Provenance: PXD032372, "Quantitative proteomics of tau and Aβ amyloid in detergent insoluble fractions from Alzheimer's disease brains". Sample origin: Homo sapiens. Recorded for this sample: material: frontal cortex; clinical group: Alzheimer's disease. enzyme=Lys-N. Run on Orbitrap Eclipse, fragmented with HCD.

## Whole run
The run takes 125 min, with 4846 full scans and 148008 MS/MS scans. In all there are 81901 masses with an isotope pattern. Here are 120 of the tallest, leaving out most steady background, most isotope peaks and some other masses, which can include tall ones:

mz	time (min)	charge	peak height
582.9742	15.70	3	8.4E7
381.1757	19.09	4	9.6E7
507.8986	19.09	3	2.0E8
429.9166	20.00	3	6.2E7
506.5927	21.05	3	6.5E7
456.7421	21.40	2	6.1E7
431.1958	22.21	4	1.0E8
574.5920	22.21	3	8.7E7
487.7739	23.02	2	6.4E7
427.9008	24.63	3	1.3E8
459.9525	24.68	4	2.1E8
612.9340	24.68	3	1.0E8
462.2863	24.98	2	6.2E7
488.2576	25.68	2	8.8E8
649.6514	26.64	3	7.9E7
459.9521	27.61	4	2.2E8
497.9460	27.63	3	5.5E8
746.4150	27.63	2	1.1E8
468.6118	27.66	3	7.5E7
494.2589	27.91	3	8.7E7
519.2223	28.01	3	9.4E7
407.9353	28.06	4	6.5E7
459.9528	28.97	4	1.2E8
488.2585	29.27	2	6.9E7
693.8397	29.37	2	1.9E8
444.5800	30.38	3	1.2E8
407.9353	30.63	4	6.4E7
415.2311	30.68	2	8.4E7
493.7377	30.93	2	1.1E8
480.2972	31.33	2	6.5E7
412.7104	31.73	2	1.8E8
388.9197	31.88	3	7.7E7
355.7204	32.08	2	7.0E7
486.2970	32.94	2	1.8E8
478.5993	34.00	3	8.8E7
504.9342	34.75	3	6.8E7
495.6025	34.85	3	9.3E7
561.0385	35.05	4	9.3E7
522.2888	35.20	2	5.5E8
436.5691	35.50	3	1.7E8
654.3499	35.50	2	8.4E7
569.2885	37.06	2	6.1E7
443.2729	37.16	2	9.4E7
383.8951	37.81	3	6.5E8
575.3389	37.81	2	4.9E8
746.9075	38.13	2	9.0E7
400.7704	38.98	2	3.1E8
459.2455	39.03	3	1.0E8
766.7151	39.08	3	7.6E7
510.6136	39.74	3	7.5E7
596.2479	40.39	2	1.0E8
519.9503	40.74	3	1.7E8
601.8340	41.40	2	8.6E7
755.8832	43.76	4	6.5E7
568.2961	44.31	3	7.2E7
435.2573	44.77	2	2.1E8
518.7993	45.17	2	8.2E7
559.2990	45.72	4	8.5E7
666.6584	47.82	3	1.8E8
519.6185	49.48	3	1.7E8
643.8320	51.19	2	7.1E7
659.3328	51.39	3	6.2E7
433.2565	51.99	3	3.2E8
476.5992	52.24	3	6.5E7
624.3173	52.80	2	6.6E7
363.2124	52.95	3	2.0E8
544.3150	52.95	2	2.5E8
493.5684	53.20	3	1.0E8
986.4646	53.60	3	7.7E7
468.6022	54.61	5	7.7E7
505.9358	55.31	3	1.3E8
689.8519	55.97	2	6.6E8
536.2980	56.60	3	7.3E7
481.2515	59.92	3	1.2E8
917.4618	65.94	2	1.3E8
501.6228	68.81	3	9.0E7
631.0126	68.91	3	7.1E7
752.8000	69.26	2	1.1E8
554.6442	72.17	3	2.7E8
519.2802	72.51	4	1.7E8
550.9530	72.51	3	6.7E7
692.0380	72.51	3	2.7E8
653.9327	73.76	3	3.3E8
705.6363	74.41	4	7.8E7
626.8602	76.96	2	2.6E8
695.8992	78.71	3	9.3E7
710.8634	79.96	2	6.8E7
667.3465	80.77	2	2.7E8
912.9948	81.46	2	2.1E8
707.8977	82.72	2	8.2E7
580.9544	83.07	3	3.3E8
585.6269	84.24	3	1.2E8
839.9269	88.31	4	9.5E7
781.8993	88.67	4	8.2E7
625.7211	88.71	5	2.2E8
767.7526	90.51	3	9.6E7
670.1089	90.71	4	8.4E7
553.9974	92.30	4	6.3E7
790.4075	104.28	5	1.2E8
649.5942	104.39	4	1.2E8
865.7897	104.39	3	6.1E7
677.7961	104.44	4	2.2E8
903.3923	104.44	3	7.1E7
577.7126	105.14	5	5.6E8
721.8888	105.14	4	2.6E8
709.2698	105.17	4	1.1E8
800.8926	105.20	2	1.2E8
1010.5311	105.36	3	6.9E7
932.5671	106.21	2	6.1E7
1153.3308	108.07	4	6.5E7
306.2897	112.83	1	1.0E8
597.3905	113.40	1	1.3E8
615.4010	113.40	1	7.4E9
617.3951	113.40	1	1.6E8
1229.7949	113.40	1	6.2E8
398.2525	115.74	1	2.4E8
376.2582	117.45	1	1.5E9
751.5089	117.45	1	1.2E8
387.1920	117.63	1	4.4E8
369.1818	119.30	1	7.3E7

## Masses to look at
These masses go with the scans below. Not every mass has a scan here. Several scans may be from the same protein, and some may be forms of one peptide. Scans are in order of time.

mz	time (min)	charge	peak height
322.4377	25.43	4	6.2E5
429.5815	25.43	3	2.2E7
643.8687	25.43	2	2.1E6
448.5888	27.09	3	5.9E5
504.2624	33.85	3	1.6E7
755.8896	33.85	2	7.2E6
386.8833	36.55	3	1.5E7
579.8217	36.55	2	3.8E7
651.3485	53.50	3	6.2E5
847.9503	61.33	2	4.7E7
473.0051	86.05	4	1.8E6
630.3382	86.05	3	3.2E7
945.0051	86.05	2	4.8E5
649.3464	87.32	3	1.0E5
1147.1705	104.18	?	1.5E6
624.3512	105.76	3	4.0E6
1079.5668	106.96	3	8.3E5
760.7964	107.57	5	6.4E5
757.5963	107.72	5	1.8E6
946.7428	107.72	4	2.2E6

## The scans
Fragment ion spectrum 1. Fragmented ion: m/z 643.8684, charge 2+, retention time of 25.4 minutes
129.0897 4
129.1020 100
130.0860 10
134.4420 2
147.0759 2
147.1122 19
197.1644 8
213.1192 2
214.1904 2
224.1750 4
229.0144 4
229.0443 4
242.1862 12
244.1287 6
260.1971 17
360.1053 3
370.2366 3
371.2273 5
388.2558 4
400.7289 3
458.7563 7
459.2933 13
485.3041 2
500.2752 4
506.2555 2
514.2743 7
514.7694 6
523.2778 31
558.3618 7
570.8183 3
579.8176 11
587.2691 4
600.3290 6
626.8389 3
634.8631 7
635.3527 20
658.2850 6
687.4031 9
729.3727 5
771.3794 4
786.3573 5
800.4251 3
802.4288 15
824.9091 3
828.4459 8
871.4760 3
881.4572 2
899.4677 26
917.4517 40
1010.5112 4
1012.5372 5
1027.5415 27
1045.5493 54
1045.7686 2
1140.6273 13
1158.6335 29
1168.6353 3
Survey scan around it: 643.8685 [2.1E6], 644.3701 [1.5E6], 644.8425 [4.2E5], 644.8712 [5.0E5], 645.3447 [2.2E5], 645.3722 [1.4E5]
Best candidate: KLKDDEVAQLK
Conf.: secure
Fragment ions:
y1-H2O: 129.10
y1-NH3: 130.09
y1: 147.11
a2: 214.19
b2-H2O: 224.18
b2: 242.19
internal KD: 244.13
y2: 260.20
internal DDE: 360.11
y3-NH3: 371.23
y3: 388.26
y4: 459.29
b4: 485.30
b9++: 514.27
y9-NH3++: 514.77
y9++: 523.28
y5: 558.36
b10++: 570.82
y10++: 579.82
b5: 600.33
p-H2O++: 634.86
p-NH3++: 635.35
y6: 687.40
b6: 729.37
y7: 802.43
b7: 828.45
b8: 899.47
y8: 917.45
b9-NH3: 1010.51
b9: 1027.54
y9: 1045.55
b10: 1140.63
y10: 1158.63

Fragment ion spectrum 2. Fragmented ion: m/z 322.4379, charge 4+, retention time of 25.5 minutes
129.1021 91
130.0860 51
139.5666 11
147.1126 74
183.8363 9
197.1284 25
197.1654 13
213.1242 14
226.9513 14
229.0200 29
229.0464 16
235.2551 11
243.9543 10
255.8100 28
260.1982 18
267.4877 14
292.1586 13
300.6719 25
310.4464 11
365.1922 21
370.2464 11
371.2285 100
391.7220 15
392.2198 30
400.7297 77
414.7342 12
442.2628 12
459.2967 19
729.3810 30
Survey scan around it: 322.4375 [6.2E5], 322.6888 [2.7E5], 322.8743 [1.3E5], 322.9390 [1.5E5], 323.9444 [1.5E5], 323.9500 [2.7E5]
Same neutral mass as scan 1, in a different charge state and at about the same time. Recurring here: scan 1's b6, y1, y2 and y4.
Best candidate: KLKDDEVAQLK
Conf.: secure
Fragment ions:
y1-H2O: 129.10
y1-NH3: 130.09
y1: 147.11
y2: 260.20
b5-NH3++: 292.16
b5++: 300.67
b6++: 365.19
y3-H2O: 370.25
y3-NH3: 371.23
b7++: 414.73
y4-NH3: 442.26
y4: 459.30
b6: 729.38

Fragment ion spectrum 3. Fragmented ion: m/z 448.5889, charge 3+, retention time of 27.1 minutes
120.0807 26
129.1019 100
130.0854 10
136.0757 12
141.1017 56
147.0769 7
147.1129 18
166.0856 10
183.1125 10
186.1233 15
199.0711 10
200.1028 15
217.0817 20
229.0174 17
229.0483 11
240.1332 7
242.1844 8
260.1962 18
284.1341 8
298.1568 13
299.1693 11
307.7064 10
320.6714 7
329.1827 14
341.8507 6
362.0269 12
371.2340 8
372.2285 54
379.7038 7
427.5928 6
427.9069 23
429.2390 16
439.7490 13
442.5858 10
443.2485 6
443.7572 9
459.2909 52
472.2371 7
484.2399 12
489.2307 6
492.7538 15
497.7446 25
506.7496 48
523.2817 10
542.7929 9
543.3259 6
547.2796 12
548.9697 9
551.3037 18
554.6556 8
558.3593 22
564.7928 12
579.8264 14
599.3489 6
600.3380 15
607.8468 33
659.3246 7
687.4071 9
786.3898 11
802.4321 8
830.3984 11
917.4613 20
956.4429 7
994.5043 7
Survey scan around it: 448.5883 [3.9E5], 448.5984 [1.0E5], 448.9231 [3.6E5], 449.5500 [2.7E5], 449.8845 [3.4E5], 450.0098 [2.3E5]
Against scan 2, the neutral mass is about 57.02 Da heavier. Shared peaks include that scan's y1, y2 and y4. Moved by the same mass, divided by the ion's charge: scan 2's b5++ to 329.18, b6 to 786.39.
Best candidate: [+57.0215]-KLKDDEVAQLK
Conf.: favoured
Alternative assignments: K[+57.0215]LKDDEVAQLK - outside chance
The peaks do not settle the modification site.
Fragment ions, taking the likeliest candidate:
y1-H2O: 129.10
y1-NH3: 130.09
b2-H2O++: 141.10
y1: 147.11
b1: 186.12
y2-H2O: 242.18
y2: 260.20
internal VAQ: 299.17
b5-NH3++: 320.67
b5++: 329.18
y3-NH3: 371.23
p-H2O+++: 442.59
y4: 459.29
y9++: 523.28
b9++: 542.79
y5: 558.36
y10++: 579.83
y6: 687.41
b6: 786.39
y7: 802.43
y8: 917.46

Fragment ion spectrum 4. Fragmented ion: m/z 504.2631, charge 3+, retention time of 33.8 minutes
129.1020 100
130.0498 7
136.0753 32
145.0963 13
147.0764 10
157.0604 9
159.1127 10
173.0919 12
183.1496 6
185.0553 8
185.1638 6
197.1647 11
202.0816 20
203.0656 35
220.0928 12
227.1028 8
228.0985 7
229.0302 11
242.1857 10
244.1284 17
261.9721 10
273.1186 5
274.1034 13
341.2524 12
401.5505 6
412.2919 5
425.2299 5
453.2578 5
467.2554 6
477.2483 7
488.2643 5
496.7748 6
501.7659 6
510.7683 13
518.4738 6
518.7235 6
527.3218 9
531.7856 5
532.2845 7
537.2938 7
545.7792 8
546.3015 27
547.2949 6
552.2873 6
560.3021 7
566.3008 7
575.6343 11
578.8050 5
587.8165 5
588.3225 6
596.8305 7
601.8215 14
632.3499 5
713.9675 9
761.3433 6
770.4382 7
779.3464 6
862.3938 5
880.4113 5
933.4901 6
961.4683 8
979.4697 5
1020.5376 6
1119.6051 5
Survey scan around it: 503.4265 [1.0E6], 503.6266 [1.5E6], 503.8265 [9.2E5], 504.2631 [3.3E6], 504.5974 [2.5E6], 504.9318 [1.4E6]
Best candidate: KIVADKDYSVTANS
Conf.: secure
Fragment ions:
immonium Y: 136.08
y2-H2O: 202.08
y2-NH3: 203.07
y2: 220.09
b2: 242.19
y3-H2O: 273.12
y3-NH3: 274.10
b3: 341.25
b4: 412.29
b8++: 467.26
b9-H2O++: 501.77
b9++: 510.77
b5: 527.32
b10++: 560.30
b11-H2O++: 601.82
b7: 770.44
b8: 933.49
b9: 1020.54
b10: 1119.61

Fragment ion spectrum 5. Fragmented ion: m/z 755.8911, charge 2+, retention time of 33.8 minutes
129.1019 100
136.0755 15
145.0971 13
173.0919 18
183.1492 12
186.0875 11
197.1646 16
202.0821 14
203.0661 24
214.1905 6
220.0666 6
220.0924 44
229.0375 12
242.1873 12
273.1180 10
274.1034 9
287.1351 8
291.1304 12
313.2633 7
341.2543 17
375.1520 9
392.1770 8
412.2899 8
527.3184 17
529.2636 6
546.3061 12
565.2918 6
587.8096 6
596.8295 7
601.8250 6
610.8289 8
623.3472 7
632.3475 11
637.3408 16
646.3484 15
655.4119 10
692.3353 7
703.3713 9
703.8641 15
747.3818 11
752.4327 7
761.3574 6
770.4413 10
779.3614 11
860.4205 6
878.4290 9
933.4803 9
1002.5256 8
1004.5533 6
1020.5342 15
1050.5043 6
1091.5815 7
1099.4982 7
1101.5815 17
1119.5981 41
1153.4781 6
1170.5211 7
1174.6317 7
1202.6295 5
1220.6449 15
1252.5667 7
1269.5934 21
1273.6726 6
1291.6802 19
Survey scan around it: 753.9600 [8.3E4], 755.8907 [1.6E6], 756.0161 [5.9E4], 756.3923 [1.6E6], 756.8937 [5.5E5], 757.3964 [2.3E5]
The same neutral mass as scan 4, in a different charge state and at about the same time. Recurring here: that scan's b2, b3, b4, b5, b7, b9, b10 and y2.
Best candidate: KIVADKDYSVTANS
Conf.: secure
Fragment ions:
immonium Y: 136.08
internal TA-CO: 145.10
internal TA: 173.09
internal AN: 186.09
y2-H2O: 202.08
y2-NH3: 203.07
a2: 214.19
y2: 220.09
b2: 242.19
y3-H2O: 273.12
y3-NH3: 274.10
internal TAN: 287.14
y3: 291.13
a3: 313.26
b3: 341.25
y4-NH3: 375.15
y4: 392.18
b4: 412.29
b5: 527.32
b11-H2O++: 601.83
b11++: 610.83
b12-H2O++: 637.34
b12++: 646.35
b6: 655.41
b13++: 703.37
p-NH3++: 747.38
b7-H2O: 752.43
b7: 770.44
b9-H2O: 1002.53
b9: 1020.53
y10: 1099.50
b10-H2O: 1101.58
b10: 1119.60
y11: 1170.52
b11-H2O: 1202.63
b11: 1220.64
y12-NH3: 1252.57
y12: 1269.59
b12-H2O: 1273.67
b12: 1291.68

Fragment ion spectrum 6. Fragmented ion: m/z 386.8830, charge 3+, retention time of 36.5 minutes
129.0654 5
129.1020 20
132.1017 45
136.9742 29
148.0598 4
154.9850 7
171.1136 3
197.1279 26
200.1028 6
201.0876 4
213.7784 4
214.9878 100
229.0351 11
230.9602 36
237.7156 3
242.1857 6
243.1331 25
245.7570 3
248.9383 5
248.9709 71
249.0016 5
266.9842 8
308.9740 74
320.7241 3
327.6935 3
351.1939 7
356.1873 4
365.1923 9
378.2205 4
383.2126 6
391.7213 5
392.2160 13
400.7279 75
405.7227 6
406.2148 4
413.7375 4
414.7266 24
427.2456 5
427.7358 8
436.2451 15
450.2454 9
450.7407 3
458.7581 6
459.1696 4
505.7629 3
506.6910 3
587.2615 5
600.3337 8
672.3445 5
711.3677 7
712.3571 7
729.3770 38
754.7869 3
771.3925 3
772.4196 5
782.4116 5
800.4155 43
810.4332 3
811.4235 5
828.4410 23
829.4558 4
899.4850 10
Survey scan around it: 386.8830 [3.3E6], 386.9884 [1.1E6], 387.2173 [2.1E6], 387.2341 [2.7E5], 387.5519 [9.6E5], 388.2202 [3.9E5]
Compared with scan 1, the neutral mass is about 128.10 Da lighter. The peaks in common include that scan's b2, b5, b6, b7 and b8. Shifted by that mass: scan 1's y2 to 132.10 (y1 here).
Best candidate: KLKDDEVAQL
Conf.: secure
Fragment ions:
y1: 132.10
b2: 242.19
y2-NH3: 243.13
b6-H2O++: 356.19
b6++: 365.19
b7-H2O++: 405.72
b7-NH3++: 406.21
b7++: 414.73
b8++: 450.25
internal DDEV: 459.17
b9-NH3++: 505.76
b5: 600.33
b6-H2O: 711.37
b6-NH3: 712.36
b6: 729.38
b7-H2O: 810.43
b7-NH3: 811.42
b7: 828.44
b8: 899.49

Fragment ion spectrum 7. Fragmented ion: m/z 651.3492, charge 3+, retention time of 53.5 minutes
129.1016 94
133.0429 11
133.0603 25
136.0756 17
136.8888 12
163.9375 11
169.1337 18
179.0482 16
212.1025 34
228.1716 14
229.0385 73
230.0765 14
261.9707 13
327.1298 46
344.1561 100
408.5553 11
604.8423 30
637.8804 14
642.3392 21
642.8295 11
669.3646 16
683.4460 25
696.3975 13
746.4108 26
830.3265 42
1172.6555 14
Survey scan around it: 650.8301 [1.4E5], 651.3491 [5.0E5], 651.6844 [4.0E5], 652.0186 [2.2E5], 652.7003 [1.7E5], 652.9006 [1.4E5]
Best candidate: KEKLIAPVAEEEATVPNN
Conf.: probable
Fragment ions:
y1: 133.06
y2-NH3: 230.08
y3-NH3: 327.13
y3: 344.16
b11++: 604.84
b12++: 669.36
b6: 683.45
b14-H2O++: 746.41

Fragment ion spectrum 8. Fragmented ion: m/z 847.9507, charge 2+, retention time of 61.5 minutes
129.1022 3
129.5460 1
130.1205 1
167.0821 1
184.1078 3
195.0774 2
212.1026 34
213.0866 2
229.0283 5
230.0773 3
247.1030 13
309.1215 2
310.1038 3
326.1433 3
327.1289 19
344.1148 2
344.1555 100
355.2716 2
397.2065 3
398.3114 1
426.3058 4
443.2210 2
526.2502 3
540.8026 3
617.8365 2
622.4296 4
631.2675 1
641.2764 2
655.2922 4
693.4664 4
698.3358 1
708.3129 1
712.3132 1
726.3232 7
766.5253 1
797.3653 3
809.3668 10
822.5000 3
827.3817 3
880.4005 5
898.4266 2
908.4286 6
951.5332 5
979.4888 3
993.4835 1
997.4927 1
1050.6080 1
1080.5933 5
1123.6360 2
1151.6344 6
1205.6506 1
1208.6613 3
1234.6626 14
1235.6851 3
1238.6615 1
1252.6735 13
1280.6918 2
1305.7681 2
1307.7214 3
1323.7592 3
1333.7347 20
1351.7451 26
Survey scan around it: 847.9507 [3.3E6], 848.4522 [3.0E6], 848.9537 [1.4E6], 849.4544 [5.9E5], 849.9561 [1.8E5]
Relative to scan 7, the neutral mass is about 257.14 Da lighter. Recurring here: scan 7's y3. Shifted by that mass, divided by the ion's charge: that scan's b6 to 426.31 (b4 here), b12++ to 540.80 (b10++ here).
Best candidate: KLIAPVAEEEATVPNN
Conf.: secure
Fragment ions:
internal PN-CO: 184.11
internal PN: 212.10
y2-NH3: 230.08
y2: 247.10
y3-H2O: 326.14
y3-NH3: 327.13
y3: 344.16
b3: 355.27
internal PVAE: 397.21
a4: 398.31
b4: 426.31
y4: 443.22
internal PVAEE: 526.25
b10++: 540.80
b12-H2O++: 617.84
b6: 622.43
internal PVAEEE: 655.29
b7: 693.47
b8: 822.50
b9: 951.53
b10: 1080.59
a11: 1123.64
b11: 1151.63
b12-H2O: 1234.66
b12: 1252.67
b13-H2O: 1333.73
b13: 1351.75

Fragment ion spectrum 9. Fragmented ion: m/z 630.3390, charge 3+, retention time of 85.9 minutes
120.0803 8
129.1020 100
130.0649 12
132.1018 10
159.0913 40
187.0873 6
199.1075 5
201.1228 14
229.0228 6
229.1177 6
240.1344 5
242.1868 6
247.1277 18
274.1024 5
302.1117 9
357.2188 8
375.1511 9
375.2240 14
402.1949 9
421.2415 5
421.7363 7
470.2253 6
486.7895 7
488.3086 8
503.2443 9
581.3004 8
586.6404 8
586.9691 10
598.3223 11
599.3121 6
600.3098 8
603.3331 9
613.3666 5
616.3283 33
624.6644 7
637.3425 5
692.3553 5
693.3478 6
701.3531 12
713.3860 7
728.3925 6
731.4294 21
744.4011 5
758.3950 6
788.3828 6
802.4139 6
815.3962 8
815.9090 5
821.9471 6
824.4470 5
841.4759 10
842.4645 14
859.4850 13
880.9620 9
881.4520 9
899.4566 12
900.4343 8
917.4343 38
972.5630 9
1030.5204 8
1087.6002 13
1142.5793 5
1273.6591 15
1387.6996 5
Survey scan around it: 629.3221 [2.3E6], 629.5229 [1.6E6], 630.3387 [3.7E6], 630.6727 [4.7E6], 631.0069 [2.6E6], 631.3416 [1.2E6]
Best candidate: KSADTLWDIQKDLKDL
Conf.: secure
Fragment ions:
y1: 132.10
immonium W: 159.09
b2-NH3: 199.11
y2-H2O: 229.12
internal LK: 242.19
y2: 247.13
internal SAD: 274.10
internal WD: 302.11
internal SADT: 375.15
y3: 375.22
b4: 402.19
y7-H2O++: 421.24
y7-NH3++: 421.74
y8++: 486.79
y4: 488.31
b5: 503.24
b6-H2O: 598.32
y5: 603.33
b6: 616.33
p-NH3+++: 624.66
y10++: 637.34
b12-H2O++: 692.36
b12++: 701.35
y6: 731.43
y12++: 744.40
b7: 802.41
b14++: 821.95
y7-H2O: 841.48
y7-NH3: 842.46
y7: 859.49
y15++: 880.96
b8: 917.43
y8: 972.56
b9: 1030.52
y9: 1087.60

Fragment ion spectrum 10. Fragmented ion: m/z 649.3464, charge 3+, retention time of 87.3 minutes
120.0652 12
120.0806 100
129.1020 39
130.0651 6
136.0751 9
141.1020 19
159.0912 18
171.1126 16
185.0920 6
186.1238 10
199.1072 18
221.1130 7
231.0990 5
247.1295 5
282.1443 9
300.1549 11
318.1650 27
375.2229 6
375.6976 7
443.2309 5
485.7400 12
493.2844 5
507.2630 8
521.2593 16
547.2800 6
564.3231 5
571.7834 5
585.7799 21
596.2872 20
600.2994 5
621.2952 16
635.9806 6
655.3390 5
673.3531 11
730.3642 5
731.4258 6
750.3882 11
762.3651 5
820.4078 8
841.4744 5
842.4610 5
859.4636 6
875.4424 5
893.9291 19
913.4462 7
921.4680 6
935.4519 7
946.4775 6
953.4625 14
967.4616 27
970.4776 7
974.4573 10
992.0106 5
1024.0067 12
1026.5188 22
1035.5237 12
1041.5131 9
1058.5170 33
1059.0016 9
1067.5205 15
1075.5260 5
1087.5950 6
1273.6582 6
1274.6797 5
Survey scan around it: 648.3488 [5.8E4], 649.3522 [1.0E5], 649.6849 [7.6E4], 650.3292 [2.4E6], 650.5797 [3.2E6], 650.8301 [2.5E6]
Best candidate: KSAD[+57.0215]TLWDIQKDLKDL
Conf.: outside chance
Alternative assignments: [+57.0215]-KSADTLWDIQKDLKDL - outside chance
The peaks do not settle the modification site.
Fragment ions, taking the likeliest candidate:
immonium W: 159.09
b2-NH3: 199.11
y2: 247.13
y3: 375.22
b6-H2O: 655.34
b6: 673.35
y6: 731.43
y7-H2O: 841.47
y7-NH3: 842.46
b8: 974.46
y9: 1087.60
y10: 1273.66

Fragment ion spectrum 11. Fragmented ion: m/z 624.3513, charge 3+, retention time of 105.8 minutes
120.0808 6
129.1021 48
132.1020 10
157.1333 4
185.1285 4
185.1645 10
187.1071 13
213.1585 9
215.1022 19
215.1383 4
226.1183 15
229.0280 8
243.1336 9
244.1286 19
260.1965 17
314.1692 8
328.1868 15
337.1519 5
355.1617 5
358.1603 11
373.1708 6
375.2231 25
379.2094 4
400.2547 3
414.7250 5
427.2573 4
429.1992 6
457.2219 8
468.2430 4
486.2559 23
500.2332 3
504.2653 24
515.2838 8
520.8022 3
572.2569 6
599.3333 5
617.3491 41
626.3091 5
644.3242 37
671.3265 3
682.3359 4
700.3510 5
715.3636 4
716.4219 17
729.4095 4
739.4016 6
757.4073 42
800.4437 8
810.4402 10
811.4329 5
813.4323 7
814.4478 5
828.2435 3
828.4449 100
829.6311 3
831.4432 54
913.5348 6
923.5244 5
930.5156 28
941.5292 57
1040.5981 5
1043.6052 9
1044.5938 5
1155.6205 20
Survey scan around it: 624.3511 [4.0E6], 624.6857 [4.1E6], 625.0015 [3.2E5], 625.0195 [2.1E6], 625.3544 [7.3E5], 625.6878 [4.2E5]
Best candidate: KSLADELALVDVLEDKL
Conf.: secure
Fragment ions:
y1: 132.10
internal LA-CO: 157.13
internal LA: 185.13
internal LV-CO: 185.16
internal VD-CO: 187.11
internal LV: 213.16
internal VD: 215.10
internal EL-CO: 215.14
internal EL: 243.13
internal DK: 244.13
y2: 260.20
internal ELA: 314.17
internal LVD: 328.19
internal EDK-H2O: 355.16
internal DEL: 358.16
internal EDK: 373.17
y3: 375.22
b7++: 379.21
b4: 400.25
b8++: 414.73
internal ELAL: 427.26
internal LADE: 429.20
y4-H2O: 486.26
y4: 504.27
b5: 515.28
b10++: 520.80
y5-H2O: 599.33
y5: 617.35
b6-H2O: 626.31
b6: 644.32
y6: 716.42
a7: 729.41
b7-H2O: 739.40
b7: 757.41
b8-H2O: 810.44
y7-H2O: 813.43
b8: 828.44
y7: 831.44
a9: 913.53
b9-H2O: 923.52
y8: 930.52
b9: 941.53
b10: 1040.60
y9: 1043.61
b11: 1155.62

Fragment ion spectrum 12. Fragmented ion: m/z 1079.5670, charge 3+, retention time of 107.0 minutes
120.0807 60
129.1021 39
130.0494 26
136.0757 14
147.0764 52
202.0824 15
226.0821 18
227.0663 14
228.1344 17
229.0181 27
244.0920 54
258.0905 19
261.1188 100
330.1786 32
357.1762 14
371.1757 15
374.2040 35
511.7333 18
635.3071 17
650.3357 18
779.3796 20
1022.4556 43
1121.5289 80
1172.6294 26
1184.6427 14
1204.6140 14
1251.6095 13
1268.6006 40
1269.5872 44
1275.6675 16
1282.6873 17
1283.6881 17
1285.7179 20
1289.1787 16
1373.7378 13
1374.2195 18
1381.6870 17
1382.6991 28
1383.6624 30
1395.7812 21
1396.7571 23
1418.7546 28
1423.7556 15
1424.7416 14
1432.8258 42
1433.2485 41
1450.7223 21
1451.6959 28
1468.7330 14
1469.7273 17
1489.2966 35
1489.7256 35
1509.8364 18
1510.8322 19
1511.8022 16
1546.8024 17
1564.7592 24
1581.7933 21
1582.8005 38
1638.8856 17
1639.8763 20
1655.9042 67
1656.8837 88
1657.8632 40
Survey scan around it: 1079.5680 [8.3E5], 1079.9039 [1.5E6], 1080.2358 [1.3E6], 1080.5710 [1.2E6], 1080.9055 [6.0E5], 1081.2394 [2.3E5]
Best candidate: KGMYGIENEVFLSLPC[+57.0215]ILNARGLTSVINQ
Conf.: secure
Fragment ions:
immonium F: 120.08
y1-NH3: 130.05
immonium Y: 136.08
y1: 147.08
internal LN: 228.13
y2-NH3: 244.09
internal PC[+57.0215]: 258.09
y2: 261.12
y3-NH3: 357.18
internal LPC[+57.0215]: 371.18
y3: 374.20
b9++: 511.73
b6: 650.34
b7: 779.38
b9: 1022.46
b10: 1121.53
y11: 1172.63
b11: 1268.60
y12: 1285.72
b25-NH3++: 1374.22
b12: 1381.69
b25++: 1382.70
b26-NH3++: 1423.76
b13-H2O: 1450.72
b13-NH3: 1451.70
b13: 1468.73
b13 isotope: 1469.73
b14-NH3: 1564.76
b14: 1581.79
b14 isotope: 1582.80
y15-NH3: 1638.89
y15-NH3 isotope: 1639.88
y15: 1655.90

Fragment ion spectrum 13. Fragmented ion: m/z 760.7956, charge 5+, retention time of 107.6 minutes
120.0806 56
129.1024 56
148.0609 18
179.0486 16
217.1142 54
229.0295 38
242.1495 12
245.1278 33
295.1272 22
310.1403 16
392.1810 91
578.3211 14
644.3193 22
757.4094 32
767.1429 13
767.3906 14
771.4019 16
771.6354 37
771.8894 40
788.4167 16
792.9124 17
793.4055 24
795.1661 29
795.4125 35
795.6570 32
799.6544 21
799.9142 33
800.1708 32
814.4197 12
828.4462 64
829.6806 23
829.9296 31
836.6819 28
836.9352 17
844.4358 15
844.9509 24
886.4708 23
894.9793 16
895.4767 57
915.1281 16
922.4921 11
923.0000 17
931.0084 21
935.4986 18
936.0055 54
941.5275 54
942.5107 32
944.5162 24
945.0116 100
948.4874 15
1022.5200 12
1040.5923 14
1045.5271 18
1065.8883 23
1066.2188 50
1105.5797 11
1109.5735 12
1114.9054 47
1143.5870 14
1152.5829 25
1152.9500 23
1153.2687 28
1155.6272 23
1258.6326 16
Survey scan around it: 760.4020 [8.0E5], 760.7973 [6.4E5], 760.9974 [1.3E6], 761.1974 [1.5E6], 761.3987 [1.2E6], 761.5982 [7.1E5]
Best candidate: KSLADELALVDVLEDKLKGEMM[+15.9949]DLQHGSLFLQTP
Conf.: uncertain
Alternative assignments: KSLADELALVDVLEDKLKGEM[+15.9949]MDLQHGSLFLQTP - uncertain
The peaks do not settle the modification site.
Fragment ions, taking the likeliest candidate:
immonium F: 120.08
y2: 217.11
b11++: 578.32
b6: 644.32
b7: 757.41
y7-NH3: 788.42
b8: 828.45
b9: 941.53
b10: 1040.59
b29+++: 1065.89
b29+++ isotope: 1066.22
y10-H2O: 1109.57
b30+++: 1114.91
y20-H2O++: 1143.59
y20++: 1152.58
b11: 1155.63

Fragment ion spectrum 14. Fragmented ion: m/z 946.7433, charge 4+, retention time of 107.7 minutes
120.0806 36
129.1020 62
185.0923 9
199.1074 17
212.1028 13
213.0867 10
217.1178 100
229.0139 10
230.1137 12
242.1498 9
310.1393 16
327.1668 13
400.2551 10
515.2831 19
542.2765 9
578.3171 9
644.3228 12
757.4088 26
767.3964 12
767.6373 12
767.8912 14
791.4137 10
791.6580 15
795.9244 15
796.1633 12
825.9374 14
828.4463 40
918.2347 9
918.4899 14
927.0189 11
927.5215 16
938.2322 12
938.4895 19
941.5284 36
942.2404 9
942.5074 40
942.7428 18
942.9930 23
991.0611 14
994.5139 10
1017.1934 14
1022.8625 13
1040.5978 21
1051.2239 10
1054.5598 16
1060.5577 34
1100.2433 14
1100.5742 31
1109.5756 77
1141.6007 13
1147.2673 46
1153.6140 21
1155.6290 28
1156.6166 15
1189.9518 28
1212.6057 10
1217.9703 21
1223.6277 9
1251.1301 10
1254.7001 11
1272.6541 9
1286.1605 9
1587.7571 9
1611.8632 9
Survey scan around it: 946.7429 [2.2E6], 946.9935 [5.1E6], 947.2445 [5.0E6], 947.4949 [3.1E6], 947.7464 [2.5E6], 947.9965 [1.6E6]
Compared with scan 11, this peptide measures about 1912.91 Da heavier. Shared peaks include scan 11's b4, b5, b6, b7, b8, b9, b10 and b11.
Best candidate: KSLADELALVDVLEDKLKGEMMDLQHGSLFLQTP
Conf.: secure
Fragment ions:
immonium F: 120.08
b2-NH3: 199.11
internal QT-H2O: 212.10
y2: 217.12
internal QT: 230.11
internal LQ: 242.15
y3-H2O: 327.17
b4: 400.26
b5: 515.28
b11++: 578.32
b6: 644.32
b7: 757.41
b8: 828.45
b17++: 927.02
b17++ isotope: 927.52
b9: 941.53
p-H2O++++: 942.24
b18++: 991.06
b28+++: 1022.86
b10: 1040.60
b29+++: 1060.56
b30+++: 1109.58
b31+++: 1147.27
b11: 1155.63
b32+++: 1189.95
b33+++: 1223.63
b12: 1254.70
b23++: 1272.65
b15: 1611.86

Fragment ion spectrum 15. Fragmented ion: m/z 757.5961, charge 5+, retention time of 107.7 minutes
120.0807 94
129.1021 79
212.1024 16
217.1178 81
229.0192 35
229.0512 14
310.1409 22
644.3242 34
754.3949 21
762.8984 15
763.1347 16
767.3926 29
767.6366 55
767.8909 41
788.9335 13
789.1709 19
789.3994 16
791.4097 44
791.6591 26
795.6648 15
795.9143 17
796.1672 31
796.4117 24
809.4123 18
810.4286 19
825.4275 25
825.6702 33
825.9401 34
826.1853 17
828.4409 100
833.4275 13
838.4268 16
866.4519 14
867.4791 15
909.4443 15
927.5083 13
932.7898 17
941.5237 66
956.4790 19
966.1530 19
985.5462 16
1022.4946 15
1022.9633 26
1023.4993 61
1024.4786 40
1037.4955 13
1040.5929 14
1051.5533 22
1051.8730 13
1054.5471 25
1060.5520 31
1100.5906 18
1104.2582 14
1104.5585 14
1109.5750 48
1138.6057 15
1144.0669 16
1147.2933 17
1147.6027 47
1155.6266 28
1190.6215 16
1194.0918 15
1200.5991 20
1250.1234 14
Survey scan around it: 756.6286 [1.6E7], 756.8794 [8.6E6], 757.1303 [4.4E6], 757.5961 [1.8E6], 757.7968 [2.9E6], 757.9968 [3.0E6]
The same neutral mass as scan 14, at another charge and at about the same time. Shared peaks include that scan's b6, b8, b9, b10, b11, b29+++, b30+++ and y2.
Best candidate: KSLADELALVDVLEDKLKGEMMDLQHGSLFLQTP
Conf.: probable
Fragment ions:
immonium F: 120.08
y2: 217.12
b6: 644.32
b22+++: 810.43
b8: 828.44
b9: 941.52
b10: 1040.59
b29+++: 1060.55
b30+++: 1109.58
b11-NH3: 1138.61
b11: 1155.63
y21-NH3++: 1200.60

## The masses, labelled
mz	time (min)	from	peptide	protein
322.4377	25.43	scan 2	KLKDDEVAQLK	LDHB
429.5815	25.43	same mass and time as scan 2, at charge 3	KLKDDEVAQLK	LDHB
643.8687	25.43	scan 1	KLKDDEVAQLK	LDHB
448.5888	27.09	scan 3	[+57.0215]-KLKDDEVAQLK (site uncertain)	LDHB
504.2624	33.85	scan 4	KIVADKDYSVTANS	LDHB
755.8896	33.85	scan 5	KIVADKDYSVTANS	LDHB
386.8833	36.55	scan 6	KLKDDEVAQL	LDHB
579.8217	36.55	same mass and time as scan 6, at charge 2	KLKDDEVAQL	LDHB
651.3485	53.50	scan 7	KEKLIAPVAEEEATVPNN	LDHB
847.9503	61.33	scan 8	KLIAPVAEEEATVPNN	LDHB
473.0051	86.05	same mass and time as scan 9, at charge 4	KSADTLWDIQKDLKDL	LDHB
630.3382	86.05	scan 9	KSADTLWDIQKDLKDL	LDHB
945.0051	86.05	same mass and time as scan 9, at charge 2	KSADTLWDIQKDLKDL	LDHB
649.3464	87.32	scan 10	KSAD[+57.0215]TLWDIQKDLKDL (only a guess)	LDHB, if the peptide is right
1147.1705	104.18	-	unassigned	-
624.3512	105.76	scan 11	KSLADELALVDVLEDKL	LDHB
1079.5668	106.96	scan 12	KGMYGIENEVFLSLPC[+57.0215]ILNARGLTSVINQ	LDHB
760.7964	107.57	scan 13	KSLADELALVDVLEDKLKGEMM[+15.9949]DLQHGSLFLQTP (site uncertain)	LDHB
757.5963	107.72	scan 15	KSLADELALVDVLEDKLKGEMMDLQHGSLFLQTP	LDHB
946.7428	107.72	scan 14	KSLADELALVDVLEDKLKGEMMDLQHGSLFLQTP	LDHB

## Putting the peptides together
- Scans 1, 2, 3, 4, 5, 6, 7, 8, 9, 11, 12, 13, 14 and 15: 9 peptides of L-lactate dehydrogenase B chain (LDHB, P07195). These scans cover residues 5-22, 43-90 and 279-334 of its 334 residues. Scan 10 may belong here too.